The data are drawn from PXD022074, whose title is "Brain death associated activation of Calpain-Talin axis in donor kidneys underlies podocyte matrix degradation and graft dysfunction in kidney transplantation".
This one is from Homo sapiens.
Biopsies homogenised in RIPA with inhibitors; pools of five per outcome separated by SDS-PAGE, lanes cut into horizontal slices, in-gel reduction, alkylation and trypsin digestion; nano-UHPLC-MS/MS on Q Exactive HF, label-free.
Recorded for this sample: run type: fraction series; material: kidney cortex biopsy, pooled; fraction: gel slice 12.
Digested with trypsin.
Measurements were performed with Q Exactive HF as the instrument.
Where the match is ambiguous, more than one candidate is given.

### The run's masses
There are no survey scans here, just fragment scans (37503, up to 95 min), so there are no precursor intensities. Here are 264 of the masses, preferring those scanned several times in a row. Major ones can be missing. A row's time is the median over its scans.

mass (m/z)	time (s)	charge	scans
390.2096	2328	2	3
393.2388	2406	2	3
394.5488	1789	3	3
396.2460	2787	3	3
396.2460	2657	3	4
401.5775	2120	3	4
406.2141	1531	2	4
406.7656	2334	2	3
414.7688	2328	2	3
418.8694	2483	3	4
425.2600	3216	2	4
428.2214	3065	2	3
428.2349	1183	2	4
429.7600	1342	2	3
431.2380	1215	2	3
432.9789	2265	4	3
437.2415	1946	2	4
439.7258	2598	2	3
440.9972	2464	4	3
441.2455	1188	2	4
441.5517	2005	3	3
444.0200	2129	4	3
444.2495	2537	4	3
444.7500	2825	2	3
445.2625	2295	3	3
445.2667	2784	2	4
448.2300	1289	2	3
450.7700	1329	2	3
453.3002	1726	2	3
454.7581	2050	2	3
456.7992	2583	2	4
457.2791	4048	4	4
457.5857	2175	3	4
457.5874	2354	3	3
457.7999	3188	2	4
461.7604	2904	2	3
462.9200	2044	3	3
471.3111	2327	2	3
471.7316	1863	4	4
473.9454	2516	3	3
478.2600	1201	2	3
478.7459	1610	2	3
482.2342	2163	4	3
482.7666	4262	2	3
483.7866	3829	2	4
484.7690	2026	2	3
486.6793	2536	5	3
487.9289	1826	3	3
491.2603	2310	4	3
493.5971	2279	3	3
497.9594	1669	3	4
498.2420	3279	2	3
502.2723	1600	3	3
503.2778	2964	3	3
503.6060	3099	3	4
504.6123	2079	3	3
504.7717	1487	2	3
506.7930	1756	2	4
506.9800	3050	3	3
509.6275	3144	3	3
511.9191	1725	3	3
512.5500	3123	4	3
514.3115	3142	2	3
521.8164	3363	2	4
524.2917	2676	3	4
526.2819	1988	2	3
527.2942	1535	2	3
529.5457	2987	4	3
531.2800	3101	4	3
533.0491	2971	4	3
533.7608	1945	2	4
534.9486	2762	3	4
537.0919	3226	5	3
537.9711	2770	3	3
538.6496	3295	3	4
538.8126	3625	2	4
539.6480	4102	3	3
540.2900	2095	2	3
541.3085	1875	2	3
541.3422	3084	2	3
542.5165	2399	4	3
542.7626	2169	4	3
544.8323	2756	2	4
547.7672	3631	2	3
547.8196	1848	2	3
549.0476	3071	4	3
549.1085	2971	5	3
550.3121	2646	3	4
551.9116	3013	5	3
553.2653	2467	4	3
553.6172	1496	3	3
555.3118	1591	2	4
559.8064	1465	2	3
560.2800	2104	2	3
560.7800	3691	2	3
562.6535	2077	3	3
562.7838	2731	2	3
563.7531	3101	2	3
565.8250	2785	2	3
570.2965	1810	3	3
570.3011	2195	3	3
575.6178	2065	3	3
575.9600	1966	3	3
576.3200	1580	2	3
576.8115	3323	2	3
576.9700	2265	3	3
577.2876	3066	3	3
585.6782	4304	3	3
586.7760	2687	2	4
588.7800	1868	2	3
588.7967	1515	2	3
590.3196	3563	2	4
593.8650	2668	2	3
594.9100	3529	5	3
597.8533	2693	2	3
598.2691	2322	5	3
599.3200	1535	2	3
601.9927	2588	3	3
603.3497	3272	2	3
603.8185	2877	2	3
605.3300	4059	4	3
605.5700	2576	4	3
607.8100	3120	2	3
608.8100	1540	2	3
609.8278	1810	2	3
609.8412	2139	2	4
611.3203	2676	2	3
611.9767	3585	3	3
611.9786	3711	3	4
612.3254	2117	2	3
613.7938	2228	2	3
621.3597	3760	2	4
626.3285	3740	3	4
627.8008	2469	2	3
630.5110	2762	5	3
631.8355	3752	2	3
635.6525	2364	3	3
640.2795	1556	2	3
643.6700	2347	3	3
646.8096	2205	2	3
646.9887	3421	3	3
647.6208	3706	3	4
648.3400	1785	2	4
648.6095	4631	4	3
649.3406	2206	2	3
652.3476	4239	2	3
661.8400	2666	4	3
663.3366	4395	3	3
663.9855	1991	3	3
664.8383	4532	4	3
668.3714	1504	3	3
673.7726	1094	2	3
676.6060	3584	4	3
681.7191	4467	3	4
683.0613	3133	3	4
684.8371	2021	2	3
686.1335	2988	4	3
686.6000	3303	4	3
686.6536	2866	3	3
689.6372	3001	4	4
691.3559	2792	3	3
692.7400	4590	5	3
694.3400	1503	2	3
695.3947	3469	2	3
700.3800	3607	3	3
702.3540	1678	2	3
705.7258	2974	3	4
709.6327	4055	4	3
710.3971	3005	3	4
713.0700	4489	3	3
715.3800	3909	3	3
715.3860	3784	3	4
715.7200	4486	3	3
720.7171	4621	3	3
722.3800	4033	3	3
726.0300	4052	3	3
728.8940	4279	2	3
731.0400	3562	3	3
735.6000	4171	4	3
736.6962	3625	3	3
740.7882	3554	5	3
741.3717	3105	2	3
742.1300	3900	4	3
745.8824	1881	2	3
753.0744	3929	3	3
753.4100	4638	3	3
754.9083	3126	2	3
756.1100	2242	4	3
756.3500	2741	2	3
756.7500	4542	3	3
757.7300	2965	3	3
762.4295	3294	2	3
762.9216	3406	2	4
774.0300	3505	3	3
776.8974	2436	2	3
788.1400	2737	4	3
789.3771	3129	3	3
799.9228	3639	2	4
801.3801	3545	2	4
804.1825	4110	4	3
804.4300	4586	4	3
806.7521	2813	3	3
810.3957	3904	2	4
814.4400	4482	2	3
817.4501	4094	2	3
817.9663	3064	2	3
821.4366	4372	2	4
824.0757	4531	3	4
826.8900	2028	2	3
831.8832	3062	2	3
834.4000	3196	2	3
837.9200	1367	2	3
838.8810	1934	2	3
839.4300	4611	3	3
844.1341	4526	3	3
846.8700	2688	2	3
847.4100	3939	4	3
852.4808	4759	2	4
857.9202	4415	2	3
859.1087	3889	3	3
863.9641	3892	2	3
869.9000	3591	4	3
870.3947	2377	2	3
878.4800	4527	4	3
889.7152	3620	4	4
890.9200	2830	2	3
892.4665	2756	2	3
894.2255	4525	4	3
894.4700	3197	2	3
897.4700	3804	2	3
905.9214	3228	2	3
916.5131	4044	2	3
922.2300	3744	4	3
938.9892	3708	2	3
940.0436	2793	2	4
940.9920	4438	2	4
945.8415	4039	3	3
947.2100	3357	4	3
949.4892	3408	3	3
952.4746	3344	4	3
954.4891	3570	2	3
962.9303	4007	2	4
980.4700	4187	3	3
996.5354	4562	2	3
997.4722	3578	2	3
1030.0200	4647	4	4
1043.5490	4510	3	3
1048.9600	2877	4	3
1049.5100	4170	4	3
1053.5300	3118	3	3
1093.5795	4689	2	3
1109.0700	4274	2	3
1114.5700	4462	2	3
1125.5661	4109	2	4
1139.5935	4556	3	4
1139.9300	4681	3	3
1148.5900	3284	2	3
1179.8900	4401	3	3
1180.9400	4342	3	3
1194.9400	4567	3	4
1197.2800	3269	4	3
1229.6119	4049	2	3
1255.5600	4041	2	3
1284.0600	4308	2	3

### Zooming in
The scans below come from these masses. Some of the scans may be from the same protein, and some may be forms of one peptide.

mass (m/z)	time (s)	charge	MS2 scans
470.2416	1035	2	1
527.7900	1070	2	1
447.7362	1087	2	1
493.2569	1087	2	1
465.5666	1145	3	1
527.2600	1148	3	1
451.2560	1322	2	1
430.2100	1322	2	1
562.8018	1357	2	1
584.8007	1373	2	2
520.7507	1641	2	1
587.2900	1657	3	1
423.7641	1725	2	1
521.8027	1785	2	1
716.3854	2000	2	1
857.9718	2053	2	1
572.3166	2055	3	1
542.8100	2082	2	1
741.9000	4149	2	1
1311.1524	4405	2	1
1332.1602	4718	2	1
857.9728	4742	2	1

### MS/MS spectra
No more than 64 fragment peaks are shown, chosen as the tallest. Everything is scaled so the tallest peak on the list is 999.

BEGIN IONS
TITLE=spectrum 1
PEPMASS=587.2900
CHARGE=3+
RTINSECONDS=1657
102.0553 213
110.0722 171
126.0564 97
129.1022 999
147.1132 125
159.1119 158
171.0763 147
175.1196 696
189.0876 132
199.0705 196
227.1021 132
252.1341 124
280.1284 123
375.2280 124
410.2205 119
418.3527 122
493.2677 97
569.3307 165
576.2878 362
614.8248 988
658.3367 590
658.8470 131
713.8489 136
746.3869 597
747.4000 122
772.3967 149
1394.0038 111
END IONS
Leading candidate: ESVESPEQKGLTYHR
Certainty: fairly confident
Protein: Glutathione hydrolase 1 proenzyme (GGT1, P19440)
Assigned peaks: y1 (175.12), y4 (576.29), y6 (746.39), y10^2 (614.82), y11^2 (658.34), y13^2 (772.40), y8-NH3^2 (493.27), y12-H2O^2 (713.85), b2-H2O (199.07), a1 (102.06), a2 (189.09), PE internal (227.10), imm. H (110.07)

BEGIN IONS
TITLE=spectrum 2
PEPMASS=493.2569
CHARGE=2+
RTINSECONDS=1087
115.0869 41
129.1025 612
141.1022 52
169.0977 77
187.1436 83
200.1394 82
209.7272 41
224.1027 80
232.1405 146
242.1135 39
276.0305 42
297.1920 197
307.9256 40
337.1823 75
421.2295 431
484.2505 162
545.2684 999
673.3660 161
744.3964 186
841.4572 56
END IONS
Leading candidate: GSPAKPSEGR
Certainty: confident
Protein: Isoform 2 of NADH dehydrogenase [ubiquinone] flavoprotein 3, mitochondrial (NDUFV3, P56181-2)
Assigned peaks: y2 (232.14), y5 (545.27), y6 (673.37), y6^2 (337.18), y7 (744.40), y8 (841.46), y8^2 (421.23), b3 (242.11), b3-H2O (224.10), prec-H2O^2 (484.25), PA-CO internal (141.10), PA internal (169.10), AK internal (200.14), PAK internal (297.19)

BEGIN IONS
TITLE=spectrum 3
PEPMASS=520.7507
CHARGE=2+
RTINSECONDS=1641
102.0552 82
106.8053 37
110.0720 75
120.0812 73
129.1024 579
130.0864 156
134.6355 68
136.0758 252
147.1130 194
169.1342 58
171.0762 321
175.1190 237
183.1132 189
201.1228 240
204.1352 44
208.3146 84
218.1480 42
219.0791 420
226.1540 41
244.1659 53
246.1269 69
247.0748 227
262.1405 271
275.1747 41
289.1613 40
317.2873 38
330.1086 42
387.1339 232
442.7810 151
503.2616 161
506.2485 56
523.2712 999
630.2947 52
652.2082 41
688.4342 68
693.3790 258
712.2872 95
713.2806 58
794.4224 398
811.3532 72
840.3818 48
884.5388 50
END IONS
Leading candidate: DMTGLPHNR
Certainty: confident
Protein: Arf-GAP domain and FG repeat-containing protein 1 (AGFG1, P52594)
Assigned peaks: y1 (175.12), y2 (289.16), y4 (523.27), y4^2 (262.14), y6 (693.38), y7 (794.42), b2 (247.07), y4-NH3 (506.25), b3-H2O (330.11), b4-H2O (387.13), a2 (219.08), imm. H (110.07)

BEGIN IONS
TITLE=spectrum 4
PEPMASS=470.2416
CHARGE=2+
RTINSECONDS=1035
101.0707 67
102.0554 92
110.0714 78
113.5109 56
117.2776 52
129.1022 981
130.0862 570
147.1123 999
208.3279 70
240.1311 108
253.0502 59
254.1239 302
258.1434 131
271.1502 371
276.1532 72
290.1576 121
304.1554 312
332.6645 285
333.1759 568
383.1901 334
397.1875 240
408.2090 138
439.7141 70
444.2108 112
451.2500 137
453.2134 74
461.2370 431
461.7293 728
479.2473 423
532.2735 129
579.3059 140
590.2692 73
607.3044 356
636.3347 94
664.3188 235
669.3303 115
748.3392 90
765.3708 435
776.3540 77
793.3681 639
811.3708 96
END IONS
Leading candidate: NRHAQGEK
Certainty: confident
Protein: T-complex protein 1 subunit delta (CCT4, P50991)
Assigned peaks: y1 (147.11), y2 (276.15), y3 (333.18), y4 (461.24), y5 (532.27), y6 (669.33), b2 (271.15), b3 (408.21), b4 (479.25), b5 (607.30), b5^2 (304.16), b6 (664.32), b6^2 (332.66), b7 (793.37), b7^2 (397.19), y1-H2O (129.10), y1-NH3 (130.09), y2-H2O (258.14), y4-NH3 (444.21), b2-NH3 (254.12), a4 (451.25), a5 (579.31), a6 (636.33), a7 (765.37), prec-NH3^2 (461.73), imm. Q (101.07), imm. E (102.06), imm. H (110.07)

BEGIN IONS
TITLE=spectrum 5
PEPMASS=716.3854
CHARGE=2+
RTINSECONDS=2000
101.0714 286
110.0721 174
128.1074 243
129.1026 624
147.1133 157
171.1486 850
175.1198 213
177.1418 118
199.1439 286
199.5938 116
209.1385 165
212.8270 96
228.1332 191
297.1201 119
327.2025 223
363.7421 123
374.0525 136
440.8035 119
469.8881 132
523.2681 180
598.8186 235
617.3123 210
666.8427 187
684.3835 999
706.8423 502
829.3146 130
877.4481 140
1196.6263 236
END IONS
Leading candidate: unassigned

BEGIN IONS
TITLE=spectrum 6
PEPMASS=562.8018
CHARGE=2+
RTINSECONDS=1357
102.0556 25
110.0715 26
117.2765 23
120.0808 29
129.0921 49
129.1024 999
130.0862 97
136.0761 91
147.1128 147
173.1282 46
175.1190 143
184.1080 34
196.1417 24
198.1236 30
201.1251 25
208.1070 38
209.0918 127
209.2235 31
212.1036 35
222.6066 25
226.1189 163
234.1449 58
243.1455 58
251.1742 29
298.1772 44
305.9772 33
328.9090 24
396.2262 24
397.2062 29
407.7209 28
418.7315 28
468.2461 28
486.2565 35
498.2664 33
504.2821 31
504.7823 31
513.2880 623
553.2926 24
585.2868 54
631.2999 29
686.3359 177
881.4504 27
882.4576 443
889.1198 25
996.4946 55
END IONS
Leading candidate: KNPVTSTYSK
Certainty: confident
Protein: 5'-AMP-activated protein kinase catalytic subunit alpha-1 (PRKAA1, Q13131)
Assigned peaks: y1 (147.11), y2 (234.14), y3 (397.21), y5 (585.29), y6 (686.34), y8 (882.46), y9 (996.49), b2 (243.15), y1-H2O (129.10), y1-NH3 (130.09), b2-NH3 (226.12), PVT internal (298.18), PVTST internal (486.26), imm. Y (136.08)

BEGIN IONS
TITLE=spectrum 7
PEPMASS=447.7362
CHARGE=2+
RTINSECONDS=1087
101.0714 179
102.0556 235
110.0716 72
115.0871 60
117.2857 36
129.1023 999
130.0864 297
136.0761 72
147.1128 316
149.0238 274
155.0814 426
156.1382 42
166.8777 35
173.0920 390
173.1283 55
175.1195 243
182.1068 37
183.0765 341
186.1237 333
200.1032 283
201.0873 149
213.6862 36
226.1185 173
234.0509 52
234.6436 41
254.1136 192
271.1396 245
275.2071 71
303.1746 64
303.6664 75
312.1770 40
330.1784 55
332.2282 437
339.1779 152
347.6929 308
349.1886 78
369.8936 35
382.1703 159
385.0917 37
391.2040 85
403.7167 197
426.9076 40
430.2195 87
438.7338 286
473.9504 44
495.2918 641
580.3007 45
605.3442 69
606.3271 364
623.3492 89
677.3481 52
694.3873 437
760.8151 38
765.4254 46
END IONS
Leading candidate: EAAQYGKK
Certainty: confident
Protein: Thioredoxin reductase 1, cytoplasmic (TXNRD1, Q16881)
Assigned peaks: y1 (147.11), y2 (275.21), y3 (332.23), y4 (495.29), y5 (623.35), y5^2 (312.18), y6 (694.39), y6^2 (347.69), y7 (765.43), b2 (201.09), y1-H2O (129.10), y1-NH3 (130.09), y5-NH3 (606.33), y5-NH3^2 (303.67), b2-H2O (183.08), b3-H2O (254.11), b4-H2O (382.17), a1 (102.06), a2 (173.09), prec-H2O^2 (438.73), GK internal (186.12), AQ internal (200.10), AAQ internal (271.14), YGK internal (349.19), imm. Q (101.07), imm. Y (136.08)

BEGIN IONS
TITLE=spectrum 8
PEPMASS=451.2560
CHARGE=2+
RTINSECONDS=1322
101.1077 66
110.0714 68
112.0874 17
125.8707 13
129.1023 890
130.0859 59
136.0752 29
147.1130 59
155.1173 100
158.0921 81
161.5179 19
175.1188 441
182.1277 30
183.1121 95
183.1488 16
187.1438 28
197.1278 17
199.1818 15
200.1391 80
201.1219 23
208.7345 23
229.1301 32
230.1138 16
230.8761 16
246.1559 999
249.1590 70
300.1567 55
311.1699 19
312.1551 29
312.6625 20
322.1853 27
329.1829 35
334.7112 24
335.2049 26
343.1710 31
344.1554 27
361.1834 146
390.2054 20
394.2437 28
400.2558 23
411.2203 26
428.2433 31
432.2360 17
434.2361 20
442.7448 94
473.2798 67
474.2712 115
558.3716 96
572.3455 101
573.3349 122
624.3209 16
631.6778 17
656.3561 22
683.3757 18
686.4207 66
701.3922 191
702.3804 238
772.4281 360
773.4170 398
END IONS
Leading candidate: KAEVIN(+0.98)AR
Certainty: confident
Protein: Glutathione hydrolase 1 proenzyme (GGT1, P19440) (or a close relative)
Assigned peaks: y1 (175.12), y2 (246.16), y3 (361.18), y4 (474.27), y5 (573.33), y6 (702.38), y7 (773.42), b2 (200.14), b3 (329.18), b4 (428.24), b6 (656.36), y1-NH3 (158.09), y2-NH3 (229.13), y3-H2O (343.17), y3-NH3 (344.16), b2-H2O (182.13), b2-NH3 (183.11), b3-H2O (311.17), b3-NH3 (312.16), b4-NH3 (411.22), a1 (101.11), a4 (400.26), prec-NH3^2 (442.74), AEV internal (300.16), imm. R-NH3 (112.09)

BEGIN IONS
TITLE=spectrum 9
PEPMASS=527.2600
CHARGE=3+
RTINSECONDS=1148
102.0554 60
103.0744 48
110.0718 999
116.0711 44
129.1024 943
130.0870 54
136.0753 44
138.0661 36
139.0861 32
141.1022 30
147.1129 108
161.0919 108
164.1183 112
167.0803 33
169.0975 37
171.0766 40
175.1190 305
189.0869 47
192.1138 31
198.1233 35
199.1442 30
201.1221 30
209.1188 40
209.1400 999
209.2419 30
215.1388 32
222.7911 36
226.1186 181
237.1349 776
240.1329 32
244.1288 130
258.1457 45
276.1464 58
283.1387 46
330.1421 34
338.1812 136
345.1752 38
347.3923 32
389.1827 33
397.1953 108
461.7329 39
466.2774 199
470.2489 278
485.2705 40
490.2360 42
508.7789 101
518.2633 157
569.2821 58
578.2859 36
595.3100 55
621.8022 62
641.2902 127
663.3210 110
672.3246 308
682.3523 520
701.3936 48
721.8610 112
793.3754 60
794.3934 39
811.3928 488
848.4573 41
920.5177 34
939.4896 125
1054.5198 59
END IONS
Leading candidate: HVTSTN(+0.98)KESEKYR
Certainty: confident
Protein: Tubulointerstitial nephritis antigen (TINAG, Q9UJW2)
Assigned peaks: y1 (175.12), y3 (466.28), y5 (682.35), y6 (811.39), y7 (939.49), y7^2 (470.25), y8 (1054.52), y9^2 (578.29), y11^2 (672.32), y12^2 (721.86), b2 (237.13), b3 (338.18), b6 (641.29), b11^2 (621.80), y6-H2O^2 (397.20), y7-NH3^2 (461.73), y9-H2O^2 (569.28), y11-H2O^2 (663.32), a2 (209.14), TS-CO internal (161.09), TS-H2O internal (171.08), TS internal (189.09), VT internal (201.12), KE-H2O internal (240.13), N(+0.98)K internal (244.13), KE internal (258.15), TN(+0.98)K internal (345.18), imm. E (102.06), imm. H (110.07), imm. Y (136.08)

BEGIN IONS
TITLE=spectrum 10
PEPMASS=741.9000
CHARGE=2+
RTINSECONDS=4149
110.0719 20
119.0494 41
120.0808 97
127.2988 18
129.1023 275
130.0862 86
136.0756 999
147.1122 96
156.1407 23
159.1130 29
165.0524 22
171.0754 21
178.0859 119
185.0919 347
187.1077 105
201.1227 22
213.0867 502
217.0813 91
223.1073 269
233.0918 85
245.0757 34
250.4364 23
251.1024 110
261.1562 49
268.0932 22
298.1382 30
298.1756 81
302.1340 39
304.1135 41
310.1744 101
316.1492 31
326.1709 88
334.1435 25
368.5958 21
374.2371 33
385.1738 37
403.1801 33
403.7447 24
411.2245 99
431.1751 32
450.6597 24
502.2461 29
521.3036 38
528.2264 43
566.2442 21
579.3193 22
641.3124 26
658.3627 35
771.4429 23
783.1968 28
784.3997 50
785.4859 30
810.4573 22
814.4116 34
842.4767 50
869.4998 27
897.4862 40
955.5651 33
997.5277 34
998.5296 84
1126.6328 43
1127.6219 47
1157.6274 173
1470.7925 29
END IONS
Leading candidate: (+26.02)-DALSDLALHFLNK
Certainty: leaning
Protein: T-complex protein 1 subunit delta (CCT4, P50991), if the peptide is right
Assigned peaks: y1 (147.11), y2 (261.16), y3 (374.24), y4 (521.30), y5 (658.36), y6 (771.44), y7 (842.48), y8 (955.57), y10 (1157.63), y10^2 (579.32), b2 (213.09), b3 (326.17), b5 (528.23), b6 (641.31), y1-H2O (129.10), y1-NH3 (130.09), a2 (185.09), a3 (298.18), LSD-H2O internal (298.14), LSD internal (316.15), imm. H (110.07), imm. F (120.08)

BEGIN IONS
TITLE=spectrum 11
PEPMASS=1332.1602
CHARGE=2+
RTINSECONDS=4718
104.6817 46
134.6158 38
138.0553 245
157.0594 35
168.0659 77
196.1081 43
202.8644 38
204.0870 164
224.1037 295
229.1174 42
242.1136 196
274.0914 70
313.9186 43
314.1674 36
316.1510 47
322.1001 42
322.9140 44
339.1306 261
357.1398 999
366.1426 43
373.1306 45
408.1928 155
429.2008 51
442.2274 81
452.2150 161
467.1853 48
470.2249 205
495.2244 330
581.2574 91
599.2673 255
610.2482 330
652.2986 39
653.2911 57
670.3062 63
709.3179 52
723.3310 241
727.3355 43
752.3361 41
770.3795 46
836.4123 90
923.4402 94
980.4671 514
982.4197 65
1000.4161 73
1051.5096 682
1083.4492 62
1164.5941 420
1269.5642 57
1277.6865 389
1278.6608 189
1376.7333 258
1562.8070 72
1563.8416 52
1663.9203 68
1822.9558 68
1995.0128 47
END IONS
Leading candidate: (+42.01)-AQDIEAGDGTTSVVIIAGSLLDSC(+57.02)TK
Certainty: leaning
Protein: T-complex protein 1 subunit delta (CCT4, P50991), if the peptide is right
Assigned peaks: y3 (408.19), y4 (495.22), y5 (610.25), y6 (723.33), y7 (836.41), y8 (923.44), y9 (980.47), y10 (1051.51), y11 (1164.59), y12 (1277.69), y13 (1376.73), y16 (1663.92), b2 (242.11), b3 (357.14), b4 (470.22), b5 (599.27), b6 (670.31), b7 (727.34), b10 (1000.42), b2-H2O (224.10), b3-H2O (339.13), b4-H2O (452.22), b5-H2O (581.26), b6-H2O (652.30), b7-H2O (709.32), b10-H2O (982.42), b11-H2O (1083.45), b13-H2O (1269.56), a4 (442.23), DI internal (229.12), LDS internal (316.15), DIEA internal (429.20)

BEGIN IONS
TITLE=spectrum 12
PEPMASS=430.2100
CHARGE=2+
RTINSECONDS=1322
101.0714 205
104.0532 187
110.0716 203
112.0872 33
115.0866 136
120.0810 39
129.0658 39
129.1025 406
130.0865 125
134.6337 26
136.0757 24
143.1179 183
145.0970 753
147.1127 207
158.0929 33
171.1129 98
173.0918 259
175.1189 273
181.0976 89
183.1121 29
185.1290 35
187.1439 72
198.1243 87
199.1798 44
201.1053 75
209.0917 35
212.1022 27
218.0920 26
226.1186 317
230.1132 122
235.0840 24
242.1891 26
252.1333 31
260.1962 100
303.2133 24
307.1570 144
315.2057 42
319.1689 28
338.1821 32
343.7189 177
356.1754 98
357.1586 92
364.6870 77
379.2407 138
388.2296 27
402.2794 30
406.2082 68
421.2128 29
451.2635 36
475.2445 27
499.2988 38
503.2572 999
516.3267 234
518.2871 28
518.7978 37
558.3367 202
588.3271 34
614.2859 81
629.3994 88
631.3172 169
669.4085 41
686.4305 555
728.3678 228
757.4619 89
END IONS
Leading candidate: MPQPSSGR
Certainty: confident
Protein: Isoform 2 of NADH dehydrogenase [ubiquinone] flavoprotein 3, mitochondrial (NDUFV3, P56181-2) (or a close relative)
Assigned peaks: y1 (175.12), y3 (319.17), y4 (406.21), y5 (503.26), y5^2 (252.13), y6 (631.32), y7 (728.37), y7^2 (364.69), b3 (357.16), y1-NH3 (158.09), y6-NH3 (614.29), y6-H2O^2 (307.16), y7-NH3^2 (356.18), a2 (201.11), imm. Q (101.07), imm. M (104.05), imm. R-NH3 (112.09)

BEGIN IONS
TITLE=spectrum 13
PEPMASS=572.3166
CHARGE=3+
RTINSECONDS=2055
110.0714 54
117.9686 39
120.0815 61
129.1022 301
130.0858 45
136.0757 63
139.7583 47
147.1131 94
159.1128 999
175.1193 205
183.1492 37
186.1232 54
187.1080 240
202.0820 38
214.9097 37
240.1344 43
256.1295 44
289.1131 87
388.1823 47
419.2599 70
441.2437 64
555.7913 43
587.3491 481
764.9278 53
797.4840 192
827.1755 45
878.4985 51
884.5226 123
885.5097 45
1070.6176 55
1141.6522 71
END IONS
Leading candidate: SVSSNVASVSPIPAGSKK
Certainty: fairly confident
Protein: Cytoplasmic dynein 1 light intermediate chain 1 (DYNC1LI1, Q9Y6G9)
Assigned peaks: y1 (147.11), y4 (419.26), y6 (587.35), y8 (797.48), y9 (884.52), y11 (1070.62), y12 (1141.65), y16^2 (764.93), b2 (187.11), y1-H2O (129.10), y1-NH3 (130.09), b3-H2O (256.13), a2 (159.11), SN internal (202.08), SSN internal (289.11), VSSN internal (388.18), PAGSK internal (441.24)

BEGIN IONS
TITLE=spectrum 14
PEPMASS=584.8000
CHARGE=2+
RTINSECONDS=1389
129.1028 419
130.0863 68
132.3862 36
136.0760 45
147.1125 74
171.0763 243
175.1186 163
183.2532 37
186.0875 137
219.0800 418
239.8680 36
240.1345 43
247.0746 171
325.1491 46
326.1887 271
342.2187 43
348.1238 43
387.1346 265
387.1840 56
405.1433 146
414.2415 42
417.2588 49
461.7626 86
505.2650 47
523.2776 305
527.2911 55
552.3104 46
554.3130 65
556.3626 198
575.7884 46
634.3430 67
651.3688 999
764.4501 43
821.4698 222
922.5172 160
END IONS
Relative to scan 3, the neutral mass is about 128.10 Da heavier. Shared peaks include that scan's b2. Shifted by that mass, divided by the ion's charge: that scan's y2 to 417.26 (y3 here), y4 to 651.37 (y5 here), y4^2 to 326.19 (y5^2 here), y6 to 821.47 (y7 here), y7 to 922.52 (y8 here).
Leading candidate: DMTGLPHNRK
Certainty: confident
Protein: Arf-GAP domain and FG repeat-containing protein 1 (AGFG1, P52594)
Assigned peaks: y1 (147.11), y3 (417.26), y4 (554.31), y5 (651.37), y5^2 (326.19), y6 (764.45), y7 (821.47), y8 (922.52), y8^2 (461.76), y9^2 (527.29), b2 (247.07), b3 (348.12), b4 (405.14), y1-H2O (129.10), y1-NH3 (130.09), y5-NH3 (634.34), b4-H2O (387.13), a2 (219.08), prec-H2O^2 (575.79), PHNR internal (505.27)

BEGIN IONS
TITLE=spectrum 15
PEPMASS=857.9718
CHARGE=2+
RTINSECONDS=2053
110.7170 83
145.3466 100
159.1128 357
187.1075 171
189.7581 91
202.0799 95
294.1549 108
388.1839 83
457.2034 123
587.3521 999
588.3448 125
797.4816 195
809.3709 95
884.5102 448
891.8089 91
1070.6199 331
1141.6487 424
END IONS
The same neutral mass as scan 13, at another charge and at about the same time. Recurring here: that scan's b2, y6, y8, y9, y11 and y12.
Leading candidate: SVSSNVASVSPIPAGSKK
Certainty: fairly confident
Protein: Cytoplasmic dynein 1 light intermediate chain 1 (DYNC1LI1, Q9Y6G9)
Assigned peaks: y6 (587.35), y8 (797.48), y9 (884.51), y11 (1070.62), y12 (1141.65), b2 (187.11), b5-H2O (457.20), a2 (159.11), SN internal (202.08), VSSN internal (388.18)

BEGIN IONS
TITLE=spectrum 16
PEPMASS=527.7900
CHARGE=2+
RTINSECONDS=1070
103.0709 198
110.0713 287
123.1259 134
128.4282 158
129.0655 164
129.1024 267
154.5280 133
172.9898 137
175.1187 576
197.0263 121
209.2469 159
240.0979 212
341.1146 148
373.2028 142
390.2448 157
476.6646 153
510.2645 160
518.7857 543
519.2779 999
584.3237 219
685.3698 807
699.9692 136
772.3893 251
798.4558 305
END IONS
Leading candidate: QQLTGHSKR
Certainty: confident
Protein: Talin-1 (TLN1, Q9Y490)
Assigned peaks: y1 (175.12), y3 (390.24), y5 (584.32), y6 (685.37), y7 (798.46), b2-NH3 (240.10), b5-H2O (510.26), prec-H2O^2 (518.79), prec-NH3^2 (519.28), imm. H (110.07)

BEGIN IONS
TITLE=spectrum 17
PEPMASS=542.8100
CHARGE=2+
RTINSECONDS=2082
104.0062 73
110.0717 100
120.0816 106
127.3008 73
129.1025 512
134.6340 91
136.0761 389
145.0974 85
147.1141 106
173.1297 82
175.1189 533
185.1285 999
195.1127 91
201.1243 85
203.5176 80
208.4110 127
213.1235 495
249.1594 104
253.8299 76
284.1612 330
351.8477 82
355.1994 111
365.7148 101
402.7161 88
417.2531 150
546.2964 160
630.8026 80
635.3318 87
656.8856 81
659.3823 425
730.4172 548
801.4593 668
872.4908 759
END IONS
Leading candidate: (+42.01)-GLAAALENKR
Certainty: leaning
Protein: Glutathione hydrolase 1 proenzyme (GGT1, P19440), if the peptide is right
Assigned peaks: y1 (175.12), y3 (417.25), y4 (546.30), y5 (659.38), y6 (730.42), y6^2 (365.71), y7 (801.46), y8 (872.49), b2 (213.12), b3 (284.16), b4 (355.20), b2-H2O (195.11), a2 (185.13)

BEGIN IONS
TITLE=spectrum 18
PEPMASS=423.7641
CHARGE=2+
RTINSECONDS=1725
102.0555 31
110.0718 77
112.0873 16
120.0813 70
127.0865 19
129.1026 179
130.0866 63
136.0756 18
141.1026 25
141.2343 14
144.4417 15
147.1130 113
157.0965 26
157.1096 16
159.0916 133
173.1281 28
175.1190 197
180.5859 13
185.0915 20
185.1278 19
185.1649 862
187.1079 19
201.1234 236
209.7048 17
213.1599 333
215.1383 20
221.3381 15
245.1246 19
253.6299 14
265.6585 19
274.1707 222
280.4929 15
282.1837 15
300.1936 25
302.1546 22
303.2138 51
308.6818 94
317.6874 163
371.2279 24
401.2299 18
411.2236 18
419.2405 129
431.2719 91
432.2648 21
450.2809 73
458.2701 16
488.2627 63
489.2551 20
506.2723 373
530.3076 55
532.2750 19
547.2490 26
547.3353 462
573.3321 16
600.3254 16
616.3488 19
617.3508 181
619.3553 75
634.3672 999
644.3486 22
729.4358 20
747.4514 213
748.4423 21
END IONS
Leading candidate: VLSPFRK
Certainty: confident
Protein: Isoform 2 of NADH dehydrogenase [ubiquinone] flavoprotein 3, mitochondrial (NDUFV3, P56181-2)
Assigned peaks: y1 (147.11), y2 (303.21), y3 (450.28), y4 (547.34), y4^2 (274.17), y5 (634.37), y5^2 (317.69), y6 (747.45), b2 (213.16), b3 (300.19), y1-H2O (129.10), y1-NH3 (130.09), y4-NH3 (530.31), y4-NH3^2 (265.66), y5-H2O^2 (308.68), y6-H2O (729.44), b3-H2O (282.18), a2 (185.16), SP-CO internal (157.10), LS-CO internal (173.13), SP internal (185.09), LS internal (201.12), PFR internal (401.23), SPFR internal (488.26), imm. R-NH3 (112.09), imm. F (120.08)

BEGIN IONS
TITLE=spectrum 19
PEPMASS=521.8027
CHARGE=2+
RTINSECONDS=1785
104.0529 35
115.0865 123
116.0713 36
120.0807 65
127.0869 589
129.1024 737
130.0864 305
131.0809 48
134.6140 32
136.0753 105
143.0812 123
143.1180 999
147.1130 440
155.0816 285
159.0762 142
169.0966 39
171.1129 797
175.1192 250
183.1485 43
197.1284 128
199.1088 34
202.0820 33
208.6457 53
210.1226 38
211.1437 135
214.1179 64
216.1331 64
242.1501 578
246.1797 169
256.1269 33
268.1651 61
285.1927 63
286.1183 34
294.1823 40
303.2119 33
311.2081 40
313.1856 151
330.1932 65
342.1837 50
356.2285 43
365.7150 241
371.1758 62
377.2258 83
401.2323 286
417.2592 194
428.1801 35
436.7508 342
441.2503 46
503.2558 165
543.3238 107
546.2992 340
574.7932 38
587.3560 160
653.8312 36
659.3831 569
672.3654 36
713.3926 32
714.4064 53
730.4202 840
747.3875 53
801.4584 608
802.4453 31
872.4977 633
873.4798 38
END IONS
Leading candidate: GLAAALENKR
Certainty: confident
Protein: Glutathione hydrolase 1 proenzyme (GGT1, P19440)
Assigned peaks: y1 (175.12), y2 (303.21), y3 (417.26), y4 (546.30), y5 (659.38), y5^2 (330.19), y6 (730.42), y6^2 (365.72), y7 (801.46), y7^2 (401.23), y8 (872.50), y8^2 (436.75), b2 (171.11), b3 (242.15), b4 (313.19), y6-NH3 (713.39), a2 (143.12), a4 (285.19), AA-CO internal (115.09), AA internal (143.08), AAA internal (214.12)

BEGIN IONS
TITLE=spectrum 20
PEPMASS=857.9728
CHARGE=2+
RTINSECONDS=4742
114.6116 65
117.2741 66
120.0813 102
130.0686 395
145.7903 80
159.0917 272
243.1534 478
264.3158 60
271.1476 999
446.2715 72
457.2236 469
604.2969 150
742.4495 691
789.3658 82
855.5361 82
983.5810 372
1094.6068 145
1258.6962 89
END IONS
Leading candidate: (+26.02)-MLWFQGAIPAAIATAK
Certainty: tentative
Protein: UBX domain-containing protein 4 (UBXN4, Q92575), if the peptide is right
Assigned peaks: y8 (742.45), y9 (855.54), y11 (983.58), y13 (1258.70), b2 (271.15), b3 (457.22), b4 (604.30), b6 (789.37), y12-NH3 (1094.61), a1 (130.07), a2 (243.15), imm. F (120.08), imm. W (159.09)

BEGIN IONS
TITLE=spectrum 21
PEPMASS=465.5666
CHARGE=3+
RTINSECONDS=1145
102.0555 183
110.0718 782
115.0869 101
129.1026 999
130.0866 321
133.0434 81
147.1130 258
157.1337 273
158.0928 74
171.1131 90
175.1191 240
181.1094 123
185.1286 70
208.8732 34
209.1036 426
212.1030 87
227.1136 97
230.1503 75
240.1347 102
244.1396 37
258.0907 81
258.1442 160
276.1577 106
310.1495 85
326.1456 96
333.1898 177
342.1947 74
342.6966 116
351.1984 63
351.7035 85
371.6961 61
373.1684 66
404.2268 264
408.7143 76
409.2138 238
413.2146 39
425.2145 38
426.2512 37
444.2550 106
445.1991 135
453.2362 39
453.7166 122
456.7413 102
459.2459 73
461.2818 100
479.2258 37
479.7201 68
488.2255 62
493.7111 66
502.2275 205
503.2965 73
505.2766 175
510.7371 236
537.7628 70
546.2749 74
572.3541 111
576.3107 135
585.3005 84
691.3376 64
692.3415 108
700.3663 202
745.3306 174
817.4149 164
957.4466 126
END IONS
Leading candidate: HATKPC(+57.02)PNNVEK
Certainty: confident
Protein: Tubulointerstitial nephritis antigen (TINAG, Q9UJW2)
Assigned peaks: y1 (147.11), y2 (276.16), y6 (700.37), y8 (957.45), y8^2 (479.23), b2 (209.10), b3 (310.15), b8^2 (453.72), b9^2 (510.74), y1-H2O (129.10), y1-NH3 (130.09), y2-H2O (258.14), y5-H2O (585.30), b8-NH3^2 (445.20), b9-NH3^2 (502.23), a2 (181.11), PNN internal (326.15), PNNV internal (425.21), imm. E (102.06), imm. H (110.07), imm. C(cam) (133.04)
Another precursor seems to contribute: SRVTKEDATAGTR (3+, m/z 464.58): y1 (175.12), b2 (244.14), y3 (333.19), y4 (404.23), b4 (444.26), y5 (505.28), b5 (572.35), y6 (576.31), y7 (691.34)

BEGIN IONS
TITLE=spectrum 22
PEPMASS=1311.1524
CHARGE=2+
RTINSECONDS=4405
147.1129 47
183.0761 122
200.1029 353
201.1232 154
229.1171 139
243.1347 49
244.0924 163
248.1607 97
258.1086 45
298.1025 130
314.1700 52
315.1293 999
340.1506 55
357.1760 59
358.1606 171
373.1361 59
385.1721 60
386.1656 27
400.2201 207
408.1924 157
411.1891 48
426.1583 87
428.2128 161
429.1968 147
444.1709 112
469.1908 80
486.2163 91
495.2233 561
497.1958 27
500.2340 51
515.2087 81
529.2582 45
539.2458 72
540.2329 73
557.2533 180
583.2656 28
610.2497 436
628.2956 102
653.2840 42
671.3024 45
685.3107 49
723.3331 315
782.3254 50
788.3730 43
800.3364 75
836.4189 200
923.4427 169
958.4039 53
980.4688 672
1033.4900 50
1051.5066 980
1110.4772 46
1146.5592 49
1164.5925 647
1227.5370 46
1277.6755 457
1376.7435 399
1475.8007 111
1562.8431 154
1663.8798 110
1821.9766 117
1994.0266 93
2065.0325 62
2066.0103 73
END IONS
Leading candidate: AQDIEAGDGTTSVVIIAGSLLDSC(+57.02)TK
Certainty: confident
Protein: T-complex protein 1 subunit delta (CCT4, P50991)
Assigned peaks: y1 (147.11), y2 (248.16), y3 (408.19), y4 (495.22), y5 (610.25), y6 (723.33), y7 (836.42), y8 (923.44), y9 (980.47), y10 (1051.51), y11 (1164.59), y12 (1277.68), y13 (1376.74), y14 (1475.80), y15 (1562.84), y16 (1663.88), y18 (1821.98), y20 (1994.03), y21 (2065.03), b2 (200.10), b3 (315.13), b4 (428.21), b5 (557.25), b6 (628.30), b7 (685.31), b8 (800.34), b10 (958.40), y10-H2O (1033.49), b2-NH3 (183.08), b3-NH3 (298.10), b4-NH3 (411.19), b5-H2O (539.25), b5-NH3 (540.23), b8-H2O (782.33), b13-H2O (1227.54), a4 (400.22), a5 (529.26), SL internal (201.12), DI internal (229.12), IE internal (243.13), QD internal (244.09), EAG internal (258.11), IEA internal (314.17), DIE-H2O internal (340.15), QDI internal (357.18), DIE internal (358.16), EAGD internal (373.14), DIEA internal (429.20), QDIE internal (486.22)

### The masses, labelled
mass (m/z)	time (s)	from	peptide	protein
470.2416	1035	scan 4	NRHAQGEK	CCT4
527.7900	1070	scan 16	QQLTGHSKR	TLN1
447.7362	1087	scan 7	EAAQYGKK	TXNRD1
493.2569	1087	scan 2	GSPAKPSEGR	NDUFV3
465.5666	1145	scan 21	HATKPC(+57.02)PNNVEK	TINAG
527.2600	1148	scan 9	HVTSTN(+0.98)KESEKYR	TINAG
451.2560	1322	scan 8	KAEVIN(+0.98)AR	GGT1 (or a close relative)
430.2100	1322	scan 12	MPQPSSGR	NDUFV3 (or a close relative)
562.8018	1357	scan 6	KNPVTSTYSK	PRKAA1
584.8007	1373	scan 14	DMTGLPHNRK	AGFG1
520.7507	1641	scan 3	DMTGLPHNR	AGFG1
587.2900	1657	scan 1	ESVESPEQKGLTYHR	GGT1
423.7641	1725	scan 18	VLSPFRK	NDUFV3
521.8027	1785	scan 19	GLAAALENKR	GGT1
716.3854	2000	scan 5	unknown	-
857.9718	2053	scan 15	SVSSNVASVSPIPAGSKK	DYNC1LI1
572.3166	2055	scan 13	SVSSNVASVSPIPAGSKK	DYNC1LI1
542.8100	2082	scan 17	(+42.01)-GLAAALENKR (uncertain)	GGT1, if the peptide is right
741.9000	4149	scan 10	(+26.02)-DALSDLALHFLNK (uncertain)	CCT4, if the peptide is right
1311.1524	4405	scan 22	AQDIEAGDGTTSVVIIAGSLLDSC(+57.02)TK	CCT4
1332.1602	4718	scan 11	(+42.01)-AQDIEAGDGTTSVVIIAGSLLDSC(+57.02)TK (uncertain)	CCT4, if the peptide is right
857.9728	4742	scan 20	(+26.02)-MLWFQGAIPAAIATAK (only a guess)	UBXN4, if the peptide is right

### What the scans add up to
- Scans 1, 8 and 19: 3 peptides of Glutathione hydrolase 1 proenzyme (GGT1, P19440). These scans cover residues 100-107, 173-182 and 301-315 of its 569 residues. 1 of the peptides could also come from a close relative. Scan 17 may belong here too.
- Scans 2, 12 and 18: 3 peptides of Isoform 2 of NADH dehydrogenase [ubiquinone] flavoprotein 3, mitochondrial (NDUFV3, P56181-2). These scans cover residues 128-134, 231-240 and 461-468 of its 473 residues. 1 of the peptides could also come from a close relative.
- Scans 3 and 14: 2 peptides of Arf-GAP domain and FG repeat-containing protein 1 (AGFG1, P52594). These scans cover residues 19-28 of its 562 residues.
- Scans 4 and 22: 2 peptides of T-complex protein 1 subunit delta (CCT4, P50991). These scans cover residues 97-122 and 482-489 of its 539 residues. Scans 10 and 11 may belong here too.
- Scans 9 and 21: 2 peptides of Tubulointerstitial nephritis antigen (TINAG, Q9UJW2). These scans cover residues 333-344 and 394-406 of its 476 residues.